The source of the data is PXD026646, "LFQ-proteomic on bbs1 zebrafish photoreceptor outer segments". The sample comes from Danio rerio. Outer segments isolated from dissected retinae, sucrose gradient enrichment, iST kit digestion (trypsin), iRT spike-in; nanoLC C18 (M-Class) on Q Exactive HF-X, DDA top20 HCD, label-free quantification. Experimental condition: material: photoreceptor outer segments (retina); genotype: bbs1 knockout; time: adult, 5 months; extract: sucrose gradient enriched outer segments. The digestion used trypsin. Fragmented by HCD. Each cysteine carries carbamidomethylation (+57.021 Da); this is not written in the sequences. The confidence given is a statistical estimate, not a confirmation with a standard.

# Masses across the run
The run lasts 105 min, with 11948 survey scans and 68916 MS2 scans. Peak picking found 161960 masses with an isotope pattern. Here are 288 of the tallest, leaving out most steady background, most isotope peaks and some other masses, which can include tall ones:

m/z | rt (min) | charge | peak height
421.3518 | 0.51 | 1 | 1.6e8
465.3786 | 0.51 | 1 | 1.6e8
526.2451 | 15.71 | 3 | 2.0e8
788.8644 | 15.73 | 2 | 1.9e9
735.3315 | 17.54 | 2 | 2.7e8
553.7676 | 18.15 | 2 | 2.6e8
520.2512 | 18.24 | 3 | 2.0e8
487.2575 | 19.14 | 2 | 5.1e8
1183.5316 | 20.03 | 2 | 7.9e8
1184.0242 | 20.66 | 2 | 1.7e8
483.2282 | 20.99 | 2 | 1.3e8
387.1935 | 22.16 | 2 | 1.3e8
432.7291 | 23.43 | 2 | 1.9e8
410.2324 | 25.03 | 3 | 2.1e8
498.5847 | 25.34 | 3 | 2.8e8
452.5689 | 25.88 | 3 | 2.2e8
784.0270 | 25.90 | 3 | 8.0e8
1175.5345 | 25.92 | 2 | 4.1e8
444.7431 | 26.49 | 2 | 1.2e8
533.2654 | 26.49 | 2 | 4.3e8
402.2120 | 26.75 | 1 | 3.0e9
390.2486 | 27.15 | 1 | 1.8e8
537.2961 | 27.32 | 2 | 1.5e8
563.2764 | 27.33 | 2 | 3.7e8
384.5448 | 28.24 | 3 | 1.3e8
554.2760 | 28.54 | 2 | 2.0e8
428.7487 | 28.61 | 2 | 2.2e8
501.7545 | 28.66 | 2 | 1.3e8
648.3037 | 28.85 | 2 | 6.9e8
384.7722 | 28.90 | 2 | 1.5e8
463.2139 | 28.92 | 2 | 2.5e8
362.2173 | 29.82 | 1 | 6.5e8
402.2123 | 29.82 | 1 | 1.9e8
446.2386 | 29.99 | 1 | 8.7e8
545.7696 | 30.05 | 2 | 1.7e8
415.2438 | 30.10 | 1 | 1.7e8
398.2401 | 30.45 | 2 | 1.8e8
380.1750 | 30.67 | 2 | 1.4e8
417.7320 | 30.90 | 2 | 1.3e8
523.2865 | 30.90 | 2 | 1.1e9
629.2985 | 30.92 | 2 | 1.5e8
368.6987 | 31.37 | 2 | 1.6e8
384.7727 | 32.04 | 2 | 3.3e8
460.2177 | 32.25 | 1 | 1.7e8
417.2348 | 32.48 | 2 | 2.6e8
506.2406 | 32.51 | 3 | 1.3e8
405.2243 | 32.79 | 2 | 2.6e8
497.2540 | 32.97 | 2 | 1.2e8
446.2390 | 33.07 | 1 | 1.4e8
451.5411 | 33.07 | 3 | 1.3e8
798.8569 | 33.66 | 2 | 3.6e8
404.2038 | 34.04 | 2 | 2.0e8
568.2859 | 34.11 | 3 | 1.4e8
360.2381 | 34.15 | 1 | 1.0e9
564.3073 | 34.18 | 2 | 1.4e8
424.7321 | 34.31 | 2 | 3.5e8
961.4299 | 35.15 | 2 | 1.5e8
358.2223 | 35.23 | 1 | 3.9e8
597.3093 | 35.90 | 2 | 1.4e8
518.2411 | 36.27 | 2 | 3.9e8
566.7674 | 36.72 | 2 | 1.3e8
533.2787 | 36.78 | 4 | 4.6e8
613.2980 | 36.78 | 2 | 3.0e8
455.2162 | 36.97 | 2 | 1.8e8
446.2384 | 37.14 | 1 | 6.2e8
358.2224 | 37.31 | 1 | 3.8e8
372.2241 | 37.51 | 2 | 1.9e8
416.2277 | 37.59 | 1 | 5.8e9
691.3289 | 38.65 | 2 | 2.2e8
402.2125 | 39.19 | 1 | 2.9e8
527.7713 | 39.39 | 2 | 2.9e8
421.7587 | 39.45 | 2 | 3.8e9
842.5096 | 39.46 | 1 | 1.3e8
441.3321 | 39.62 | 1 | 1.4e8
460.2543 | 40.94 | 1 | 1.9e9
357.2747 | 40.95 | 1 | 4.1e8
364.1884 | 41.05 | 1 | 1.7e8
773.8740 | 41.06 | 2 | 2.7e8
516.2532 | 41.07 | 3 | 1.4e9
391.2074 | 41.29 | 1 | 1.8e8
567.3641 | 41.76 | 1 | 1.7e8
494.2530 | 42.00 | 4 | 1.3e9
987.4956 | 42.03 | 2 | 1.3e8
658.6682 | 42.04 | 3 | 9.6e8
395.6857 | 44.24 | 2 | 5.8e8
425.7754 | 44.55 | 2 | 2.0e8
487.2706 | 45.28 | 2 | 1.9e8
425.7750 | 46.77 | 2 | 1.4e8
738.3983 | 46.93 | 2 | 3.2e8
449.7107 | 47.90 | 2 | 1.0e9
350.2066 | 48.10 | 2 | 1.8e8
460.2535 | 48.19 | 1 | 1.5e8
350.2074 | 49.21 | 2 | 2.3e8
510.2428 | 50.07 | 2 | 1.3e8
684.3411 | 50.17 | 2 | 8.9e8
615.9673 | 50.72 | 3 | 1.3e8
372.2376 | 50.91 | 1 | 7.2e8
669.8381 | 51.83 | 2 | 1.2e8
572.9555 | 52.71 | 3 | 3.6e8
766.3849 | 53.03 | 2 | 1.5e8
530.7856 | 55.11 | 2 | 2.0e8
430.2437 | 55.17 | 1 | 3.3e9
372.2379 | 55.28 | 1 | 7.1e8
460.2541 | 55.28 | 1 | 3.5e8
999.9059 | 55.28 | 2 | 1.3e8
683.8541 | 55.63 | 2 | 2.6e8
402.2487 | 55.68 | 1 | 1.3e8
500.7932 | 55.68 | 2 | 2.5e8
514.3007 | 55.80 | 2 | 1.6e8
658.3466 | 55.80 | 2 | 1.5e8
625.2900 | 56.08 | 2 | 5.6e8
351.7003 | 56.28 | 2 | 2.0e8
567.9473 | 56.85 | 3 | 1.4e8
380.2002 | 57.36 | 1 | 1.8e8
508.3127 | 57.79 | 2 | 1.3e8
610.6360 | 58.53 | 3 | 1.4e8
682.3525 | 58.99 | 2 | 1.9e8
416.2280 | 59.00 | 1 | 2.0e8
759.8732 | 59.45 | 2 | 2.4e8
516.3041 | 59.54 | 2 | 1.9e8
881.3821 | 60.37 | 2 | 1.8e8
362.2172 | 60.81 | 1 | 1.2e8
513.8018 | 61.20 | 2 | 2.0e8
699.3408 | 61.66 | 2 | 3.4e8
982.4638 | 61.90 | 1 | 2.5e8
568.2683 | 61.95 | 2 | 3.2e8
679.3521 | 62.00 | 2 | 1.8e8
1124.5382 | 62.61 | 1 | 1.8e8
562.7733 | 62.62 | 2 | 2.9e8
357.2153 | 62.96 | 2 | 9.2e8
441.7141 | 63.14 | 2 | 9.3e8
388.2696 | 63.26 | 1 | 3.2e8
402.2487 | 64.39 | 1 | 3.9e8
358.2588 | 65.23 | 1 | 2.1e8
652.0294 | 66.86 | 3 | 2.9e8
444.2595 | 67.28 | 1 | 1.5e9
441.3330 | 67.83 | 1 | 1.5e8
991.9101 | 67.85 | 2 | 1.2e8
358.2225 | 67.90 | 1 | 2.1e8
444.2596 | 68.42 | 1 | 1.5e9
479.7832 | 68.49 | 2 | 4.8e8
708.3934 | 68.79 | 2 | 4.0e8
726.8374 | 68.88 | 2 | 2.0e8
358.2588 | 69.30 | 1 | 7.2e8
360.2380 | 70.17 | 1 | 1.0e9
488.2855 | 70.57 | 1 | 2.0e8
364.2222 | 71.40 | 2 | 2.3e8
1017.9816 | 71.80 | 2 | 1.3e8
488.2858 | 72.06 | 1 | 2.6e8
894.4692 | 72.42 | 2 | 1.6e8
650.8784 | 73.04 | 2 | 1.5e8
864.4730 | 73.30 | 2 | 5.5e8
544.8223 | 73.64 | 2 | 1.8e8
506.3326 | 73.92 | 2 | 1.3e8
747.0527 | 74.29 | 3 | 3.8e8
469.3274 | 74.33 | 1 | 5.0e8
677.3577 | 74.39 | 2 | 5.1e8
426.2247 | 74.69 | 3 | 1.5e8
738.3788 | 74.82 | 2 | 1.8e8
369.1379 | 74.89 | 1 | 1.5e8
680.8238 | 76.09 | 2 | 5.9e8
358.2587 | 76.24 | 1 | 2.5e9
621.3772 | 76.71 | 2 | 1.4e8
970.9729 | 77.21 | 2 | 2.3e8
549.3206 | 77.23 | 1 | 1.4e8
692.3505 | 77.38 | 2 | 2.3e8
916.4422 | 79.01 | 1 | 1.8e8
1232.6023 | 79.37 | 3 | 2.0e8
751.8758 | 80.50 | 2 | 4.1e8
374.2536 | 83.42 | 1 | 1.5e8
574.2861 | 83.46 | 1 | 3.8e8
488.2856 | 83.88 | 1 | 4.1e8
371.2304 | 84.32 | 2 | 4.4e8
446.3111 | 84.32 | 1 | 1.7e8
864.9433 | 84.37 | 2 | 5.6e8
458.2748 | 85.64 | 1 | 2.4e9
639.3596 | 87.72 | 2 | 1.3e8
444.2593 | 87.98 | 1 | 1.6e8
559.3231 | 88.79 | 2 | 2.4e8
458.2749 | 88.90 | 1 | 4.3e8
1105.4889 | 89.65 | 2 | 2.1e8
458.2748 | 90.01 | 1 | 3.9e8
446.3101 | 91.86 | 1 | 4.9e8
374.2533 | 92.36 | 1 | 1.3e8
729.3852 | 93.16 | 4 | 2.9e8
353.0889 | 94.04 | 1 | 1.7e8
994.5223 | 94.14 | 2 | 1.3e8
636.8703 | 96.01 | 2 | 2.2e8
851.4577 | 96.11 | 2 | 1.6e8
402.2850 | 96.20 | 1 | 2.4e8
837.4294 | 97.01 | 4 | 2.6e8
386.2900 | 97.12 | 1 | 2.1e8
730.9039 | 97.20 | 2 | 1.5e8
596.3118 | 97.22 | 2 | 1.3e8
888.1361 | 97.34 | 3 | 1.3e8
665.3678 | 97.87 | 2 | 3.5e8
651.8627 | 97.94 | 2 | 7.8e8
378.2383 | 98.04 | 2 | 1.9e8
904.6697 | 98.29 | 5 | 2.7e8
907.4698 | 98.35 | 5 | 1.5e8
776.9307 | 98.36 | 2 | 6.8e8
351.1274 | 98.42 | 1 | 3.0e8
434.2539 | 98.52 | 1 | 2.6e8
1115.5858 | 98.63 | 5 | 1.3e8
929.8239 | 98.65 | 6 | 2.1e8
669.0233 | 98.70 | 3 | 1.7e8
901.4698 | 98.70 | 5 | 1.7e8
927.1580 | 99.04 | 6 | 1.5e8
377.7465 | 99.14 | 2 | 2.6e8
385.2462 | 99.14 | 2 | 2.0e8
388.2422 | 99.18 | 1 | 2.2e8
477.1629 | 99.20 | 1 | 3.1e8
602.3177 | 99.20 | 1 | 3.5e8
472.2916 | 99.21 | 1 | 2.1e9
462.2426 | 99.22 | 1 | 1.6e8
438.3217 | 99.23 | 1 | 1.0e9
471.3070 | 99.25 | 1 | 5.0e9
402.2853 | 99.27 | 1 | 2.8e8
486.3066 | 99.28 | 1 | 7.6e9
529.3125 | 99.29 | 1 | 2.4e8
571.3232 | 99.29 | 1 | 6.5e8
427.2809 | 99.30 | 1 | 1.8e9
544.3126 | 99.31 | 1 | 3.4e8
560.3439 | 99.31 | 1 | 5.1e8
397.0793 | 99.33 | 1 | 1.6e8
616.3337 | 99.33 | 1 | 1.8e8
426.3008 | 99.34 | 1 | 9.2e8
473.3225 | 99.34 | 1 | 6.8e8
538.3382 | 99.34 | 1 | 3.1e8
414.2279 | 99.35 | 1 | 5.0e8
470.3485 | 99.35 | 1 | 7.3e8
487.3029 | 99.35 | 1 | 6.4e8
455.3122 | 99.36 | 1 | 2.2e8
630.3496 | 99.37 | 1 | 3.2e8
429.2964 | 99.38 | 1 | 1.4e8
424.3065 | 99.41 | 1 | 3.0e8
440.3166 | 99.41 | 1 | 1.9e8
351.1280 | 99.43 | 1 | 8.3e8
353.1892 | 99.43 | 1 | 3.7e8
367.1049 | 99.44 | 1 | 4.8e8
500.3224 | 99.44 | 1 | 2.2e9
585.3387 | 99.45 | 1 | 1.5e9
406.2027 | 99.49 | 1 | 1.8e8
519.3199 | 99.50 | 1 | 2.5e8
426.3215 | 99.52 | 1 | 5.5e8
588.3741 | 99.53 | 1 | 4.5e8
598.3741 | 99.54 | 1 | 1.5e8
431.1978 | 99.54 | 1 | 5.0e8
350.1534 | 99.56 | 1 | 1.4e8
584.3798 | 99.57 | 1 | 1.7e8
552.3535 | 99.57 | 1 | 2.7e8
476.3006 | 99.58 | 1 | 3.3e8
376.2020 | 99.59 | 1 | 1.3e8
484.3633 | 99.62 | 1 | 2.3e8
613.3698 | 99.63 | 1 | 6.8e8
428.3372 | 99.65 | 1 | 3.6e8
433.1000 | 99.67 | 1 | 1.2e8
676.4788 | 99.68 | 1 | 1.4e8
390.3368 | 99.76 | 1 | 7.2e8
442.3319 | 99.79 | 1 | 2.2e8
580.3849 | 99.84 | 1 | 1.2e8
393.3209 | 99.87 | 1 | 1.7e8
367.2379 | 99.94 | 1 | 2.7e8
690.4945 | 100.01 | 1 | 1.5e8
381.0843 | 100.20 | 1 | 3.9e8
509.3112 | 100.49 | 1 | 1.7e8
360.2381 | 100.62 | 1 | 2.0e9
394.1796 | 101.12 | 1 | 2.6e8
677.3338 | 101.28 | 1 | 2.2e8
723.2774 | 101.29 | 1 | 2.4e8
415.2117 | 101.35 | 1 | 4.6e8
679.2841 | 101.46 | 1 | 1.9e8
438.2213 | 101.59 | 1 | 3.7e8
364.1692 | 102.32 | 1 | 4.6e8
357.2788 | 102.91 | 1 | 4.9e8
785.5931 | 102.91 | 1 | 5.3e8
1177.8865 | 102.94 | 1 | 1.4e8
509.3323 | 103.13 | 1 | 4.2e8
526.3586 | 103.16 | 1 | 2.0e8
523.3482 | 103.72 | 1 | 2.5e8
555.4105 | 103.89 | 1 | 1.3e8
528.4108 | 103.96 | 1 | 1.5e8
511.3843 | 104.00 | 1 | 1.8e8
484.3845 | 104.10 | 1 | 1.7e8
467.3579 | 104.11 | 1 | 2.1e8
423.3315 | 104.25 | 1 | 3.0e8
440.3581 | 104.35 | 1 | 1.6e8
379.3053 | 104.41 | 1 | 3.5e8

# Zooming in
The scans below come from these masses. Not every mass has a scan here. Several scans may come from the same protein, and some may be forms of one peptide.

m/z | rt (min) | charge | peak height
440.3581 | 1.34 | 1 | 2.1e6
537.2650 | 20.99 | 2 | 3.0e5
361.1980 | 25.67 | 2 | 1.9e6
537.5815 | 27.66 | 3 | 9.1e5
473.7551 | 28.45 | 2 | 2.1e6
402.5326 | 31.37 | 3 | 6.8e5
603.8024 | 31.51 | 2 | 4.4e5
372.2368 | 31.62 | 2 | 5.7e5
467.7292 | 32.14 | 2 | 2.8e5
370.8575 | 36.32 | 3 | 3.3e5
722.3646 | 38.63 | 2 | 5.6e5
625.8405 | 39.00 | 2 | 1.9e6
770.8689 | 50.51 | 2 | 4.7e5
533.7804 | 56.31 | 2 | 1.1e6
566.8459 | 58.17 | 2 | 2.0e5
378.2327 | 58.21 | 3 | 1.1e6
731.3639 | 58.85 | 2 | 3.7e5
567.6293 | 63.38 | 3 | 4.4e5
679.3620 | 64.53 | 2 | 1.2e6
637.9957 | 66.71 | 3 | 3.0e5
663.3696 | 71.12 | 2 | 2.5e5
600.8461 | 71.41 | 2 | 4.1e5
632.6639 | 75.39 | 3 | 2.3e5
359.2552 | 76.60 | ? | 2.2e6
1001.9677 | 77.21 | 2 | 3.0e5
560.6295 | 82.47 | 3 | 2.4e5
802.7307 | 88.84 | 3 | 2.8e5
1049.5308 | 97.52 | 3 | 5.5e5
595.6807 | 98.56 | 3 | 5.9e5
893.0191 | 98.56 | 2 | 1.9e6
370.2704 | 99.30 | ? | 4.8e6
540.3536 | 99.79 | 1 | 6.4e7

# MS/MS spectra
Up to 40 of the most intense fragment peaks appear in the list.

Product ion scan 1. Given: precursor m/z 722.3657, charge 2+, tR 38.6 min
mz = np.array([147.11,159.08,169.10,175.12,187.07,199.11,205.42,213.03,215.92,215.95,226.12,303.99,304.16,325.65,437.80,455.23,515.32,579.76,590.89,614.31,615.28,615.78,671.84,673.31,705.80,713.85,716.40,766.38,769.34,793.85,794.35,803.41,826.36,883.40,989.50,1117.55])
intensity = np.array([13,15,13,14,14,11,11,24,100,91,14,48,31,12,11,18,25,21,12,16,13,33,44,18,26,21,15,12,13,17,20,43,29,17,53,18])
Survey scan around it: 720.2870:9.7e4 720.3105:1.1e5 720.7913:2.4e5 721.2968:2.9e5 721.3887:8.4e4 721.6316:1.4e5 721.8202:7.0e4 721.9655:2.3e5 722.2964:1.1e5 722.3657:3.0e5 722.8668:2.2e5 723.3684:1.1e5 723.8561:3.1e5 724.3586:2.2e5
Interpreted peaks:
147.11 y(1)
199.11 b(2)
455.23 b(4)
515.32 y(5)
614.31 y(11)-H2O^2+
671.84 y(12)^2+
713.85 p-NH3^2+
716.40 y(7)
803.41 y(8)
989.50 y(9)
1117.55 y(10)
Best hit: TPQQWSSNPSLAK [99%]
Source protein: BolA-like protein 1 (bola1, A0A8M1N196)

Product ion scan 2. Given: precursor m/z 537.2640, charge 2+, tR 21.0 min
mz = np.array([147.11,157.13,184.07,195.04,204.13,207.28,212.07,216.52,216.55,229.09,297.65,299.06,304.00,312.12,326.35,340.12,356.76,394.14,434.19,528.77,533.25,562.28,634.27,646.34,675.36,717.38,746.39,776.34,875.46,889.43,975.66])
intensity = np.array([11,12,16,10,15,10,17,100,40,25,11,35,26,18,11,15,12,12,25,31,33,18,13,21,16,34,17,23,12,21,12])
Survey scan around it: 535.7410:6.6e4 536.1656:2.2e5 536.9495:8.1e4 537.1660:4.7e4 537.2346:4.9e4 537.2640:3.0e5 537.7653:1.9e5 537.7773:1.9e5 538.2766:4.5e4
Interpreted peaks:
147.11 y(1)
204.13 y(2)
212.07 b(2)-NH3
229.09 b(2)
340.12 b(3)-NH3
434.19 y(4)
533.25 y(5)
646.34 y(6)
717.38 y(7)
Best hit: NNQALVDDGK [99%]
Source protein: CD166 antigen homolog A (alcama, Q90460)

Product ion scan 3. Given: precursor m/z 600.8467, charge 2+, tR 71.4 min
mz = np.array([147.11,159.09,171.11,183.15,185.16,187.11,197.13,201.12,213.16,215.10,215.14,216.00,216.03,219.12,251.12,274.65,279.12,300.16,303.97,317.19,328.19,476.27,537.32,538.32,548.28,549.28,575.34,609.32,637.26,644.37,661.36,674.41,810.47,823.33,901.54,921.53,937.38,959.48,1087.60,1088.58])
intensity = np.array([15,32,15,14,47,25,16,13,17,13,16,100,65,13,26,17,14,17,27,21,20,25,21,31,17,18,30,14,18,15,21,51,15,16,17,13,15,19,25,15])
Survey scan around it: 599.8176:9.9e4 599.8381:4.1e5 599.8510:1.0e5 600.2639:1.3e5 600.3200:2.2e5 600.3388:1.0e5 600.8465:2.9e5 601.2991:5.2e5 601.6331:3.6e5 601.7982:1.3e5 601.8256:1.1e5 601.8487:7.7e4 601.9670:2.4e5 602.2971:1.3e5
Interpreted peaks:
147.11 y(1)
171.11 b(2)
300.16 b(3)
476.27 y(4)
575.34 y(5)
609.32 b(6)-NH3
674.41 y(6)
901.54 y(8)
1087.60 y(10)
Best hit: LGENLVVSLEK [99%]
Source protein: CD166 antigen homolog A (alcama, Q90460)

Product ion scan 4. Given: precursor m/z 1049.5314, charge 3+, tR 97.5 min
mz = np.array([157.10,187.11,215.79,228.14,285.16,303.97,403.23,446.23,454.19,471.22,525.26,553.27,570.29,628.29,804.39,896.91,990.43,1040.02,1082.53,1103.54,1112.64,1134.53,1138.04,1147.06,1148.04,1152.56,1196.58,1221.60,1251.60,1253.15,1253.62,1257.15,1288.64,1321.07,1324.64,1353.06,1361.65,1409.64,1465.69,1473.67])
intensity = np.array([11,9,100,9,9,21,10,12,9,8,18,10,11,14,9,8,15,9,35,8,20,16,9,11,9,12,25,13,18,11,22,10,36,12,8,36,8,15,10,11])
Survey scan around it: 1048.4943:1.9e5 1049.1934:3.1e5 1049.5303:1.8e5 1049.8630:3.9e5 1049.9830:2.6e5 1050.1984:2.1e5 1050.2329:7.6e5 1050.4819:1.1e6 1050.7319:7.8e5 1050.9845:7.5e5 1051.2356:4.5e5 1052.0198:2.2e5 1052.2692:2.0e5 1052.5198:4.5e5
Interpreted peaks:
157.10 b(2)
228.14 b(3)
285.16 internal-NVA
403.23 y(5)
454.19 b(5)-NH3
471.22 b(5)
553.27 b(6)-NH3
570.29 b(6)
1082.53 y(19)^2+
1112.64 y(11)
1138.04 y(20)-H2O^2+
1147.06 y(20)^2+
1196.58 y(21)^2+
1253.15 y(22)^2+
1288.64 y(23)^2+
Best hit: VGAENVAIVEPSEM(ox)HYYQPIWTLVGAGAK via the M+1 peak [90%]
Source protein: Sulfide:quinone oxidoreductase, mitochondrial (sqor, F1QYT2)

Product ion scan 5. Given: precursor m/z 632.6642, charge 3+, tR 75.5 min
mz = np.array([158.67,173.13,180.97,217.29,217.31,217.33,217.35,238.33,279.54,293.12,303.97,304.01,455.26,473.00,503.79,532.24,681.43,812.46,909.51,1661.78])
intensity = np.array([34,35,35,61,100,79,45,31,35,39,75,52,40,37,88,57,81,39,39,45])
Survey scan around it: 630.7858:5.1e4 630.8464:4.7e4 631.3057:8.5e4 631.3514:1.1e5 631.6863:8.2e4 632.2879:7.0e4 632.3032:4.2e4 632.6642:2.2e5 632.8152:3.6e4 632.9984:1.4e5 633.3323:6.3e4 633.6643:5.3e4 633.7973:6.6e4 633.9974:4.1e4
Interpreted peaks:
293.12 b(2)
455.26 y(9)^2+
503.79 y(10)^2+
681.43 y(7)
812.46 y(8)
909.51 y(9)
Best hit: YEM(ox)LHVTPPMGPPAVLK [90%]
Source protein: Sulfide:quinone oxidoreductase, mitochondrial (sqor, F1QYT2)

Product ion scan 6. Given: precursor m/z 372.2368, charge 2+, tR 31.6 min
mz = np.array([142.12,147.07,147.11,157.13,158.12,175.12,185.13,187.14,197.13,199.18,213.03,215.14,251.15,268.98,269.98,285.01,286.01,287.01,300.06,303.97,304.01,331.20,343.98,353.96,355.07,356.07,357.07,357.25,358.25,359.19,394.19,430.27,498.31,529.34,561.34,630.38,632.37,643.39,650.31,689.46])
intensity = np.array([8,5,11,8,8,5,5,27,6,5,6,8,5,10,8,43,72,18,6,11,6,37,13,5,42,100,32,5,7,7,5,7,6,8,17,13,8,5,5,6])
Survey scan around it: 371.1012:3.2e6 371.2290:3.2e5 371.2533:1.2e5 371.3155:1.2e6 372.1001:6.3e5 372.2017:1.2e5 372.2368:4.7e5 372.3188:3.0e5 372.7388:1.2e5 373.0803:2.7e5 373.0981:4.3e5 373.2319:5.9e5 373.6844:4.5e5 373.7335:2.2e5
Interpreted peaks:
147.11 y(1)
187.14 a(2)
197.13 b(2)-H2O
215.14 b(2)
331.20 y(3)
430.27 y(4)
529.34 y(5)
630.38 y(6)
Best hit: LTVVPSK [98%]
Source protein: CD166 antigen homolog A (alcama, Q90460) (or a close relative)

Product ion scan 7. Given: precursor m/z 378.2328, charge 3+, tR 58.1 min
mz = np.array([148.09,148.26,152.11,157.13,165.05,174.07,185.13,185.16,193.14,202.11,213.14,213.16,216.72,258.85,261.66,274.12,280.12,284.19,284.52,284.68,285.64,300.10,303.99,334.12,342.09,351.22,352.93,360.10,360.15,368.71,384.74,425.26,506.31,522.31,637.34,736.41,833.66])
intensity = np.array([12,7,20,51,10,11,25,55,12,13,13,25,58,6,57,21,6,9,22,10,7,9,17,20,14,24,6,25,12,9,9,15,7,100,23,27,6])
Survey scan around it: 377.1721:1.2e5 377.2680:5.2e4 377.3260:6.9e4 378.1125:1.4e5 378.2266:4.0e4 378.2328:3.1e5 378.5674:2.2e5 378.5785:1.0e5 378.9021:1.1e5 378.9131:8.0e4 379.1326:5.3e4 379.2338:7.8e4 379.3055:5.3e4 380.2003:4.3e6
Interpreted peaks:
157.13 internal-AI-CO
185.13 internal-AI
185.16 a(2)
213.14 y(3)^2+
213.16 b(2)
261.66 y(4)^2+
284.19 b(3)
368.71 y(6)^2+
425.26 y(3)
522.31 y(4)
637.34 y(5)
736.41 y(6)
Best hit: LVAIVDPHIR [99%]
Source protein: Uncharacterized protein isoform X1 (ganaba, A0AC58JGY4)

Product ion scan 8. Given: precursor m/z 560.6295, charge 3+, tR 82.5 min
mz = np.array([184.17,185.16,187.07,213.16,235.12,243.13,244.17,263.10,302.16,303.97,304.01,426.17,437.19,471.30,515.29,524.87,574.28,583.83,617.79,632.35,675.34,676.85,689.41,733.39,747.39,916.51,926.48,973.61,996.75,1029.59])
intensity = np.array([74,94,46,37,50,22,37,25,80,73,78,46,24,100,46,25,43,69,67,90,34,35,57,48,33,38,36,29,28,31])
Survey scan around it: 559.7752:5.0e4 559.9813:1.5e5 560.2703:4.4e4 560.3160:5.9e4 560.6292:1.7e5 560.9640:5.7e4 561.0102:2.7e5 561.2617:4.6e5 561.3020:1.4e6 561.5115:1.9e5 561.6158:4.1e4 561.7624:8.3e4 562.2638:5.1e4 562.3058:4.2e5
Interpreted peaks:
187.07 b(2)
515.29 y(8)^2+
583.83 y(9)^2+
632.35 y(10)^2+
916.51 y(7)
1029.59 y(8)
Best hit: ADVMPHLYWHGLLK [90%]
Source protein: Sulfide:quinone oxidoreductase, mitochondrial (sqor, F1QYT2)

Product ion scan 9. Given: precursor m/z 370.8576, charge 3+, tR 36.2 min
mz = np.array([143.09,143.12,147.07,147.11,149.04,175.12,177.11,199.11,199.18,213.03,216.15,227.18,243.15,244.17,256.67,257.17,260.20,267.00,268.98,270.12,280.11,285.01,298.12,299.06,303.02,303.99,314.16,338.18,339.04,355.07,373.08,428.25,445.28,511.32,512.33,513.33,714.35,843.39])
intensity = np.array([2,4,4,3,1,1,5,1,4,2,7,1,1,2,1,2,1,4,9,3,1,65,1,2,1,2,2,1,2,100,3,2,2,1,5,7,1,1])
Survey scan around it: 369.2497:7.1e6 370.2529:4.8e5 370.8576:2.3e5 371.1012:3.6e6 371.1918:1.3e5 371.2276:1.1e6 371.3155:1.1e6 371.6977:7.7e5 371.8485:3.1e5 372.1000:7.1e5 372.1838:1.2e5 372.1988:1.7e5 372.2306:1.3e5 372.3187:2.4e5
Interpreted peaks:
143.12 a(2)
147.11 y(1)
244.17 y(2)
314.16 y(8)^3+
714.35 y(6)
843.39 y(7)
Best hit: GLPEGFEHPK [90%]
Source protein: Sulfide:quinone oxidoreductase, mitochondrial (sqor, F1QYT2)

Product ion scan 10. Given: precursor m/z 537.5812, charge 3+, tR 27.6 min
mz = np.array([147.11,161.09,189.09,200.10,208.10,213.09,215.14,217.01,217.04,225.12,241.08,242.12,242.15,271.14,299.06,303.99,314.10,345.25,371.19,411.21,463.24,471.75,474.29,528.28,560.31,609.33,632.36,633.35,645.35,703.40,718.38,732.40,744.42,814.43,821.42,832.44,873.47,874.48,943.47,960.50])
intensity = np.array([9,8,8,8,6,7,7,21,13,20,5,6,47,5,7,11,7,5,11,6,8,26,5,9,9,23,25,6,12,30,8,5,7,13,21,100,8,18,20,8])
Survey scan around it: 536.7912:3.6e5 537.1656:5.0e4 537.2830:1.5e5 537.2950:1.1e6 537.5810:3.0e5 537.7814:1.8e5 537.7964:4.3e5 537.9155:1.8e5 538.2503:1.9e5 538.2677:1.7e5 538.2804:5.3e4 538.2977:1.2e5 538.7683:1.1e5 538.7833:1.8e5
Interpreted peaks:
147.11 y(1)
161.09 a(2)
189.09 b(2)
200.10 y(3)^2+
411.21 y(7)^2+
609.33 y(5)
821.42 y(7)
Best hit: TSASGQEEPDPLHDK [90%]
Source protein: Uncharacterized protein C18orf19 homolog A (si:ch211-105d11.2, Q1MTD4)
Likely also present: IQEAGTEVVK, 2+, precursor 537.30. Ions: b(2) 242.15, y(3) 345.25, b(3) 371.19, y(4) 474.29, y(6) 632.36, y(7) 703.40, y(8) 832.44, y(9) 960.50

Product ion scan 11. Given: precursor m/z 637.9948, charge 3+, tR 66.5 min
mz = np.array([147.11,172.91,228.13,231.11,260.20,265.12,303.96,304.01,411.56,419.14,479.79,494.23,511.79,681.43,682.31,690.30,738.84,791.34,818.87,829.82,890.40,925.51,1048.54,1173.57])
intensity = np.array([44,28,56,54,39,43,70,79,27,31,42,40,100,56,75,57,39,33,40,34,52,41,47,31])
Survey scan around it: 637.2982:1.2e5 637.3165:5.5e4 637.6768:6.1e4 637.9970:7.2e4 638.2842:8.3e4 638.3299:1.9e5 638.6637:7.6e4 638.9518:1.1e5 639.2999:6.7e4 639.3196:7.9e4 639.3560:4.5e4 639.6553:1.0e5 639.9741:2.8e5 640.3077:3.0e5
Relative to scan 5, this peptide measures about 15.99 Da heavier. The peaks in common include scan 5's y(7). Shifted by that mass, divided by the ion's charge: scan 5's y(9) to 925.51, y(10)^2+ to 511.79.
Interpreted peaks:
147.11 y(1)
260.20 y(2)
265.12 a(2)
479.79 y(10)-CH4SO^2+
494.23 b(8)^2+
511.79 y(10)^2+
681.43 y(7)
690.30 b(5)
890.40 b(7)
925.51 y(9)
Best hit: YEM(ox)LHVTPPM(ox)GPPAVLK [90%]
Source protein: Sulfide:quinone oxidoreductase, mitochondrial (sqor, F1QYT2)

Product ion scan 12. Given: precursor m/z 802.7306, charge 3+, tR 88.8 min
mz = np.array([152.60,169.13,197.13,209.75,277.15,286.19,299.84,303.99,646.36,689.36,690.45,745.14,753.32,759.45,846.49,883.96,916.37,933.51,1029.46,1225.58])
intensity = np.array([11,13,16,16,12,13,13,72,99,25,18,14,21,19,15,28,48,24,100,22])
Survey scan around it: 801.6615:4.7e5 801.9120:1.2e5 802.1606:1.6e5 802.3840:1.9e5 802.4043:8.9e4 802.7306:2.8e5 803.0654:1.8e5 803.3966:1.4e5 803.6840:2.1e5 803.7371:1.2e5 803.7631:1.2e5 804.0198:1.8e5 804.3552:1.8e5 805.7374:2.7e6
Interpreted peaks:
169.13 internal-PV-CO
197.13 internal-PV
277.15 internal-LY
646.36 y(5)
689.36 y(12)^2+
753.32 b(7)
759.45 y(6)
846.49 y(7)
916.37 b(8)
933.51 y(8)
1029.46 b(9)
1225.58 b(11)
Best hit: HDGDQSLYIPVTM(ox)SSIPVFQR [90%]
Source protein: Uncharacterized protein isoform X1 (ganaba, A0AC58JGY4)

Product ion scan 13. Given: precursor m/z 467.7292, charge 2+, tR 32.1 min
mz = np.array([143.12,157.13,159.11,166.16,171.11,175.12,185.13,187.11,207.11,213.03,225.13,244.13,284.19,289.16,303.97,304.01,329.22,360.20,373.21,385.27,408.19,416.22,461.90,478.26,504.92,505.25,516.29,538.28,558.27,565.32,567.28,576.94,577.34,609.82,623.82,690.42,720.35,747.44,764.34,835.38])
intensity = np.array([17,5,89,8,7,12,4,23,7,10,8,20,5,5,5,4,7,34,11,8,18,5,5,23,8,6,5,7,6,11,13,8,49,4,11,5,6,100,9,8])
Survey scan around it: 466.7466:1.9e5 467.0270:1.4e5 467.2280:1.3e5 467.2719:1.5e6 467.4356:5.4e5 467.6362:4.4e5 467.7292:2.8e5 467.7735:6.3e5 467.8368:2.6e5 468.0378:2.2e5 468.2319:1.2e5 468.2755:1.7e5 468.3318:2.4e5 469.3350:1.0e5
Interpreted peaks:
143.12 a(2)
171.11 b(2)
373.21 y(3)
764.34 y(6)
835.38 y(7)
Best hit: VAEFDPEK [50%]; alternatively something else [50%]
Source protein: Sulfide:quinone oxidoreductase, mitochondrial (sqor, F1QYT2), if the peptide is right

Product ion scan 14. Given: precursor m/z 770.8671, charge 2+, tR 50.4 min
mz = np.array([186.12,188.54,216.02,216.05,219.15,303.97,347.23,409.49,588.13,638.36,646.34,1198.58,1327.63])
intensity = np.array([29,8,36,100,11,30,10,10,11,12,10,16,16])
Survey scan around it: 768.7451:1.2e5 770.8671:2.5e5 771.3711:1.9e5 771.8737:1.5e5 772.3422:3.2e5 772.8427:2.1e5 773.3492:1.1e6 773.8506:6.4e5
Interpreted peaks:
186.12 a(2)
347.23 y(3)
638.36 y(5)
1198.58 y(10)
1327.63 y(11)
Best hit: NVEGQDM(ox)LYQSLK [80%]; alternatively something else [20%]
Source protein: AP complex subunit beta (ap2b1, Q6NYJ9), if the peptide is right

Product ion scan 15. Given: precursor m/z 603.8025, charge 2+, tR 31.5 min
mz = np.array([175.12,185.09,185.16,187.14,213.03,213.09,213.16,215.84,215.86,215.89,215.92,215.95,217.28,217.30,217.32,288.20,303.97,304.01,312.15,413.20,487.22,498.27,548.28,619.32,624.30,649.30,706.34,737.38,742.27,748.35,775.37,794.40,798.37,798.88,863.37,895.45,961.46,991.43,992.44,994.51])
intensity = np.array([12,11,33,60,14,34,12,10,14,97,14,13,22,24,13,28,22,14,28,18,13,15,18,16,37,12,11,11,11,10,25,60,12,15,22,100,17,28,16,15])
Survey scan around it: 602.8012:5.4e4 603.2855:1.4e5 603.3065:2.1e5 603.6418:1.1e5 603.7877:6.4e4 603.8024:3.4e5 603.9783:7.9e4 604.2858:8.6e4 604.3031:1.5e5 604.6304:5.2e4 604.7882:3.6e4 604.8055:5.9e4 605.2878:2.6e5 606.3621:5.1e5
Interpreted peaks:
175.12 y(1)
185.09 a(2)
213.09 b(2)
312.15 b(3)
413.20 b(4)
624.30 y(6)
737.38 y(7)
794.40 y(8)
895.45 y(9)
994.51 y(10)
Best hit: DPVTGLSSTSSR [99%]
Source protein: CD166 antigen homolog A (alcama, Q90460)

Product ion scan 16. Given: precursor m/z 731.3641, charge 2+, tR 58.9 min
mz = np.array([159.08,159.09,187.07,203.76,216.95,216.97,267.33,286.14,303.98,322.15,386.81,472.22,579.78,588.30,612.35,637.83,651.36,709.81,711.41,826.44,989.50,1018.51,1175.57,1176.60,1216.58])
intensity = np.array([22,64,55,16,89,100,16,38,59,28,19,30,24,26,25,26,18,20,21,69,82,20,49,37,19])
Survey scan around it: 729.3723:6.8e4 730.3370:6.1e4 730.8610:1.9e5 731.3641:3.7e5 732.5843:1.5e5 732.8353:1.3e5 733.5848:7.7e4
Interpreted peaks:
159.08 a(2)
159.09 W immonium
187.07 b(2)
286.14 b(3)
472.22 b(4)
579.78 y(9)-NH3^2+
588.30 y(9)^2+
612.35 y(5)
637.83 y(10)^2+
711.41 y(6)
826.44 y(7)
989.50 y(8)
1175.57 y(9)
Best hit: GEVWYDVHSLQK via the M+1 peak [99%]
Source protein: Uncharacterized protein isoform X1 (ganaba, A0AC58JGY4)

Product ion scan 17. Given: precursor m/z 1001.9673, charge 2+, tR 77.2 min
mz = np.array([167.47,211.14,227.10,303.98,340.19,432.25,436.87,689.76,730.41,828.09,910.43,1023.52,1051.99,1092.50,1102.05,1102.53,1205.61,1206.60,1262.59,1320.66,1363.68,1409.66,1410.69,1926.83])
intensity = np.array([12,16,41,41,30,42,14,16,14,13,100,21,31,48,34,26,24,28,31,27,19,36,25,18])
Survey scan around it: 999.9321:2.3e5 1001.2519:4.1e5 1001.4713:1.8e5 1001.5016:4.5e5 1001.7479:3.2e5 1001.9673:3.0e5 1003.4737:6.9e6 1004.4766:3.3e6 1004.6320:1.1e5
Interpreted peaks:
432.25 y(4)
910.43 b(8)
1092.50 y(10)
1262.59 y(12)
1409.66 y(13)
Best hit: TYDNVFGIGDCTNLPTSK via the M+1 peak [60%]; alternatively something else [40%]
Source protein: Sulfide:quinone oxidoreductase, mitochondrial (sqor, F1QYT2), if the peptide is right

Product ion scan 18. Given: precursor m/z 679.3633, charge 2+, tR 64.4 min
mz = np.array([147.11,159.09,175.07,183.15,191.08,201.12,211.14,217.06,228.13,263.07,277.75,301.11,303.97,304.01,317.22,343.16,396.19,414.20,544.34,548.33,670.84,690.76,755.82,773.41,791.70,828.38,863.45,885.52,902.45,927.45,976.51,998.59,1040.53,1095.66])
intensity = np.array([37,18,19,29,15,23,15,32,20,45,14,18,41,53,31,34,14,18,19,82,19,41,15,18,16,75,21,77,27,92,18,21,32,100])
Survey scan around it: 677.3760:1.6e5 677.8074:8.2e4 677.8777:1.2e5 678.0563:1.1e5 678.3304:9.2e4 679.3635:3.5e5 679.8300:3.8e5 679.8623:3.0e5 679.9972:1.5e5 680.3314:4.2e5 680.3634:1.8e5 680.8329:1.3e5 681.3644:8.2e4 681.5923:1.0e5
Interpreted peaks:
147.11 y(1)
263.07 b(2)
317.22 y(3)
544.34 y(5)
548.33 y(10)^2+
670.84 p-NH3^2+
885.52 y(8)
998.59 y(9)
1095.66 y(10)
Best hit: M(ox)DPLNNLQVAVK [99%]
Source protein: AP complex subunit beta (ap2b1, Q6NYJ9)
Likely also present: SSGSLVEELM(ox)YK, 2+, precursor 679.83. Ions: b(2) 175.07, y(6) 828.38, b(9) 902.45, y(7) 927.45, y(8) 1040.53

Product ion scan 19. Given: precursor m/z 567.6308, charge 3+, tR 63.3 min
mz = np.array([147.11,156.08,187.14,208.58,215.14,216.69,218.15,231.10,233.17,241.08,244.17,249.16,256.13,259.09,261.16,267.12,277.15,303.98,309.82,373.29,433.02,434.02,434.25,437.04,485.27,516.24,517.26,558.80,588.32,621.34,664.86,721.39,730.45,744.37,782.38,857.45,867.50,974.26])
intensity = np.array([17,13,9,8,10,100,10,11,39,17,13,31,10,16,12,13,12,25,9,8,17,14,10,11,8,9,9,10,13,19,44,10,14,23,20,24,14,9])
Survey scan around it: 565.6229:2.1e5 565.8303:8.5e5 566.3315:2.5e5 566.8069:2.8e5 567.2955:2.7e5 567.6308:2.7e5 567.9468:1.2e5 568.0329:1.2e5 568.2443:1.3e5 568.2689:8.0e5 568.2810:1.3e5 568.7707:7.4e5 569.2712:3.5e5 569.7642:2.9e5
Interpreted peaks:
147.11 y(1)
218.15 y(2)
231.10 a(2)
241.08 b(2)-H2O
259.09 b(2)
434.25 y(8)^2+
621.34 y(11)^2+
664.86 y(12)^2+
721.39 y(13)^2+
730.45 y(7)
867.50 y(8)
Best hit: EELSTCIHALSIQAK via the M+1 peak [99%]
Source protein: BolA-like protein 1 (bola1, A0A8M1N196)

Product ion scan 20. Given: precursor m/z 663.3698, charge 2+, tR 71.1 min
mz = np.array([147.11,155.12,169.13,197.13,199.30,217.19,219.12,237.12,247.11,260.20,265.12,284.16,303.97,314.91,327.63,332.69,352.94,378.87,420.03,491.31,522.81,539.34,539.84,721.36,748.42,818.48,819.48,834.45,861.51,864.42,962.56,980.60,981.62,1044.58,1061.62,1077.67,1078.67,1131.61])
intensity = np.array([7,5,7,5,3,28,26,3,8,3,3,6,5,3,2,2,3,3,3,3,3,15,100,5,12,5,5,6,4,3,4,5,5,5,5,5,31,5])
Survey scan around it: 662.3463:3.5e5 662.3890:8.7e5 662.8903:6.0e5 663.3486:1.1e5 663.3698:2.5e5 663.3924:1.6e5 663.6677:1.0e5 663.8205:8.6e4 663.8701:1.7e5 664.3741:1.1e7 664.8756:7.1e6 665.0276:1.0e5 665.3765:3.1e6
Interpreted peaks:
147.11 y(1)
237.12 a(2)
247.11 b(2)-H2O
265.12 b(2)
748.42 y(8)
861.51 y(9)
962.56 y(10)
1061.62 y(11)
Best hit: YTVTLGGTSLSVK [90%]
Source protein: Uncharacterized protein C18orf19 homolog A (si:ch211-105d11.2, Q1MTD4)

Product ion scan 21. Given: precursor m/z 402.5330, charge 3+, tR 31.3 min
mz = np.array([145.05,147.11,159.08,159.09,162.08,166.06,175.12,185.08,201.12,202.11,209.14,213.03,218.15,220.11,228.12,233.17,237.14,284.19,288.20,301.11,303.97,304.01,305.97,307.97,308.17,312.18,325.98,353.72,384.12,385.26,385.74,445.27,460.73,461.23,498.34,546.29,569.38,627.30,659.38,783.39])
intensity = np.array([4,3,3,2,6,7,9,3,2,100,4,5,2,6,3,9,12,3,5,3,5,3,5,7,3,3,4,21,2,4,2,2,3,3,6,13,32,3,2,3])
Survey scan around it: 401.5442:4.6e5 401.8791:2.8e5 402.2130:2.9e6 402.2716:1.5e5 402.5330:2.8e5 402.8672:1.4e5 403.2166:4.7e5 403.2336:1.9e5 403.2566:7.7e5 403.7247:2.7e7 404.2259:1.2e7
Interpreted peaks:
159.08 a(2)
159.09 W immonium
175.12 y(1)
312.18 y(2)
460.73 y(7)^2+
461.23 y(7)^2+ 13C
627.30 y(4)
783.39 y(6)
Best hit: DAVHGVWEHR [90%]
Source protein: Uncharacterized protein isoform X1 (ganaba, A0AC58JGY4)
Likely also present: VHAIPLR, 2+, precursor 403.26. Ions: b(2) 237.14, y(2) 288.20, b(3) 308.17, y(3) 385.26, y(4) 498.34, y(5) 569.38

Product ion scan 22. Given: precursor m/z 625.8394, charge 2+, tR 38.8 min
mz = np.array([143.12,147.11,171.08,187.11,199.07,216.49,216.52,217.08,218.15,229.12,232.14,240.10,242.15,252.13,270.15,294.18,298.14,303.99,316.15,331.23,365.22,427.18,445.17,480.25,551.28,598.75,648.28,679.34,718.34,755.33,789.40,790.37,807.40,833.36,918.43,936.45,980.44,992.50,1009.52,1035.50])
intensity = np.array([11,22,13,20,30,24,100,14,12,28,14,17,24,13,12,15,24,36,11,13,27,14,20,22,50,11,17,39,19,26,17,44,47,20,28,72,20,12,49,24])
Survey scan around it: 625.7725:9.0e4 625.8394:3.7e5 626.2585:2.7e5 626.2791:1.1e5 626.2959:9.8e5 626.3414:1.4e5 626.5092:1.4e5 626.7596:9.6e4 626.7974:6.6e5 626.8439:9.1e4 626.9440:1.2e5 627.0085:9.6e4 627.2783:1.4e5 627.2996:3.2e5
Interpreted peaks:
147.11 y(1)
218.15 y(2)
242.15 b(2)
331.23 y(3)
992.50 y(9)-NH3
1009.52 y(9)
Best hit: LQSNNVYTIAK [55%]; alternatively something else [45%]
Source protein: AP complex subunit beta (ap2b1, Q6NYJ9), if the peptide is right
Likely also present: ESVEQQADAFK, 2+, precursor 626.30. Ions: b(2) 217.08, y(2) 294.18, b(3) 316.15, y(3) 365.22, y(4) 480.25, y(5) 551.28, y(6) 679.34, y(7) 807.40, y(8) 936.45, y(9) 1035.50

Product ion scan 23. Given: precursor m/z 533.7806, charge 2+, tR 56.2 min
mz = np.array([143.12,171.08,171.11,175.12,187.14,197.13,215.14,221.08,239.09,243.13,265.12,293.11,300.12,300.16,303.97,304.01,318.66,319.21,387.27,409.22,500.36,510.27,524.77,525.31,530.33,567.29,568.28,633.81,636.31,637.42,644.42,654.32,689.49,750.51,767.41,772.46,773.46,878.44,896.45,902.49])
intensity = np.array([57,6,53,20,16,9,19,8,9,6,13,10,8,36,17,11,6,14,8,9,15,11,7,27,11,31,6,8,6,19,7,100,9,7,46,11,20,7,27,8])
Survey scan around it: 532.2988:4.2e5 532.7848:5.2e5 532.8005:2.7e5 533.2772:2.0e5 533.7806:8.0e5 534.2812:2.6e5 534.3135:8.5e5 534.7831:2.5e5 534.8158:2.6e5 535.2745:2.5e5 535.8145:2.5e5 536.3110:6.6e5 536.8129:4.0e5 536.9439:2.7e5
Interpreted peaks:
143.12 a(2)
171.11 b(2)
175.12 y(1)
215.14 internal-LE-CO
243.13 internal-LE
300.16 b(3)
318.66 y(6)-H2O^2+
409.22 y(3)
510.27 y(4)
524.77 p-H2O^2+
567.29 y(5)
636.31 y(6)-H2O
654.32 y(6)
767.41 y(7)
878.44 y(8)-H2O
896.45 y(8)
Best hit: GLEISGTFSR [99%]
Source protein: AP complex subunit beta (ap2b1, Q6NYJ9)

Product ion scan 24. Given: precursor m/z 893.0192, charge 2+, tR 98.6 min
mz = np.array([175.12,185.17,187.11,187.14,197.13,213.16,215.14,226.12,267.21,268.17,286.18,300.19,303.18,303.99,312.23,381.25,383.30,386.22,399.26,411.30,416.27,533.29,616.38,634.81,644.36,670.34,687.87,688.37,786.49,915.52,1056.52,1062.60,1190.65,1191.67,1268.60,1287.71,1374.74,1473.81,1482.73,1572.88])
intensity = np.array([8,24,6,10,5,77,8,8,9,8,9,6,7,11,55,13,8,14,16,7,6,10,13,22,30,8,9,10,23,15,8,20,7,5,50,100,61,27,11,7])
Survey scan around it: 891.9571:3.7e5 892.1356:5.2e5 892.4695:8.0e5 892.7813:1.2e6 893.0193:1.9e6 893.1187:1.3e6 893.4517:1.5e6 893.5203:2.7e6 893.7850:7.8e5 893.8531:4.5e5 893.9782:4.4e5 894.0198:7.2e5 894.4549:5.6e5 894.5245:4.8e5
Interpreted peaks:
175.12 y(1)
185.17 a(2)
187.11 internal-VS
213.16 b(2)
226.12 internal-PQ
268.17 internal-VVS-H2O
286.18 internal-VVS
303.18 y(2)
312.23 b(3)
383.30 a(4)
399.26 internal-LVVS
411.30 b(4)
416.27 y(3)
616.38 y(5)
644.36 y(11)^2+
687.87 y(12)^2+
688.37 y(12)^2+ 13C
786.49 y(7)
915.52 y(8)
1062.60 y(9)
1190.65 y(10)
1287.71 y(11)
1374.74 y(12)
1473.81 y(13)
1572.88 y(14)
Best hit: VLVVSPQFEGLSLLQR [99%]
Source protein: BolA-like protein 1 (bola1, A0A8M1N196)

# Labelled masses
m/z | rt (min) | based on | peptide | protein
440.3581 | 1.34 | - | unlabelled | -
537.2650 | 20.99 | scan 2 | NNQALVDDGK | alcama
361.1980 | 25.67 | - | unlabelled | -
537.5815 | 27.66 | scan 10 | TSASGQEEPDPLHDK | si:ch211-105d11.2
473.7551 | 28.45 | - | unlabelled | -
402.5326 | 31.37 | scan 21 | DAVHGVWEHR | ganaba
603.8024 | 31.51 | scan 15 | DPVTGLSSTSSR | alcama
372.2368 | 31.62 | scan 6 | LTVVPSK | alcama (or a close relative)
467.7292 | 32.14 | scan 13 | VAEFDPEK (uncertain) | sqor, if the peptide is right
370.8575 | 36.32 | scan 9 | GLPEGFEHPK | sqor
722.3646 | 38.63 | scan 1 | TPQQWSSNPSLAK | bola1
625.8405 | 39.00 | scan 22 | LQSNNVYTIAK (uncertain) | ap2b1, if the peptide is right
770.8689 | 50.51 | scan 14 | NVEGQDM(ox)LYQSLK (uncertain) | ap2b1, if the peptide is right
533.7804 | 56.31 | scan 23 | GLEISGTFSR | ap2b1
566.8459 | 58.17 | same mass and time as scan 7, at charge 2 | LVAIVDPHIR | ganaba
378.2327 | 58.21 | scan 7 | LVAIVDPHIR | ganaba
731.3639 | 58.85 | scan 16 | GEVWYDVHSLQK via the M+1 peak | ganaba
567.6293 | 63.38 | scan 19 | EELSTCIHALSIQAK via the M+1 peak | bola1
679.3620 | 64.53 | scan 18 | M(ox)DPLNNLQVAVK | ap2b1
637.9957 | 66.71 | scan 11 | YEM(ox)LHVTPPM(ox)GPPAVLK | sqor
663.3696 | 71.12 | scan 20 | YTVTLGGTSLSVK | si:ch211-105d11.2
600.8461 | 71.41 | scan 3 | LGENLVVSLEK | alcama
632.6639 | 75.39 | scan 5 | YEM(ox)LHVTPPMGPPAVLK | sqor
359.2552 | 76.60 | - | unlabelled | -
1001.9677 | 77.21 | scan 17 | TYDNVFGIGDCTNLPTSK via the M+1 peak (uncertain) | sqor, if the peptide is right
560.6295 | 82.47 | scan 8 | ADVMPHLYWHGLLK | sqor
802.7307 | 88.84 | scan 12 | HDGDQSLYIPVTM(ox)SSIPVFQR | ganaba
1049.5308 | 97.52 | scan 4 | VGAENVAIVEPSEM(ox)HYYQPIWTLVGAGAK via the M+1 peak | sqor
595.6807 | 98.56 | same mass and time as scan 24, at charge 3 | VLVVSPQFEGLSLLQR | bola1
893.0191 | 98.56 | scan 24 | VLVVSPQFEGLSLLQR | bola1
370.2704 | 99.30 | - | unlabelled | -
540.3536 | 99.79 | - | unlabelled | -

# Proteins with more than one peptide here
- Scans 1, 19 and 24: 3 peptides of BolA-like protein 1 (bola1, A0A8M1N196). These scans cover residues 72-87 and 97-124 of its 147 residues.
- Scans 2, 3, 6 and 15: 4 peptides of CD166 antigen homolog A (alcama, Q90460). These scans cover residues 170-179, 190-201, 339-349 and 458-464 of its 564 residues. 1 of the peptides could also come from a close relative.
- Scans 4, 5, 8, 9 and 11: 4 peptides of Sulfide:quinone oxidoreductase, mitochondrial (sqor, F1QYT2). These scans cover residues 98-126, 188-197, 321-337 and 452-465 of its 483 residues. Scans 13 and 17 may belong here too.
- Scans 7, 12, 16 and 21: 4 peptides of Uncharacterized protein isoform X1 (ganaba, A0AC58JGY4). These scans cover residues 461-470, 557-566 and 770-802 of its 986 residues.
- Scans 10 and 20: 2 peptides of Uncharacterized protein C18orf19 homolog A (si:ch211-105d11.2, Q1MTD4). These scans cover residues 63-77 and 161-173 of its 242 residues.
- Scans 18 and 23: 2 peptides of AP complex subunit beta (ap2b1, Q6NYJ9). These scans cover residues 736-745 and 811-822 of its 951 residues. Scans 14 and 22 may belong here too.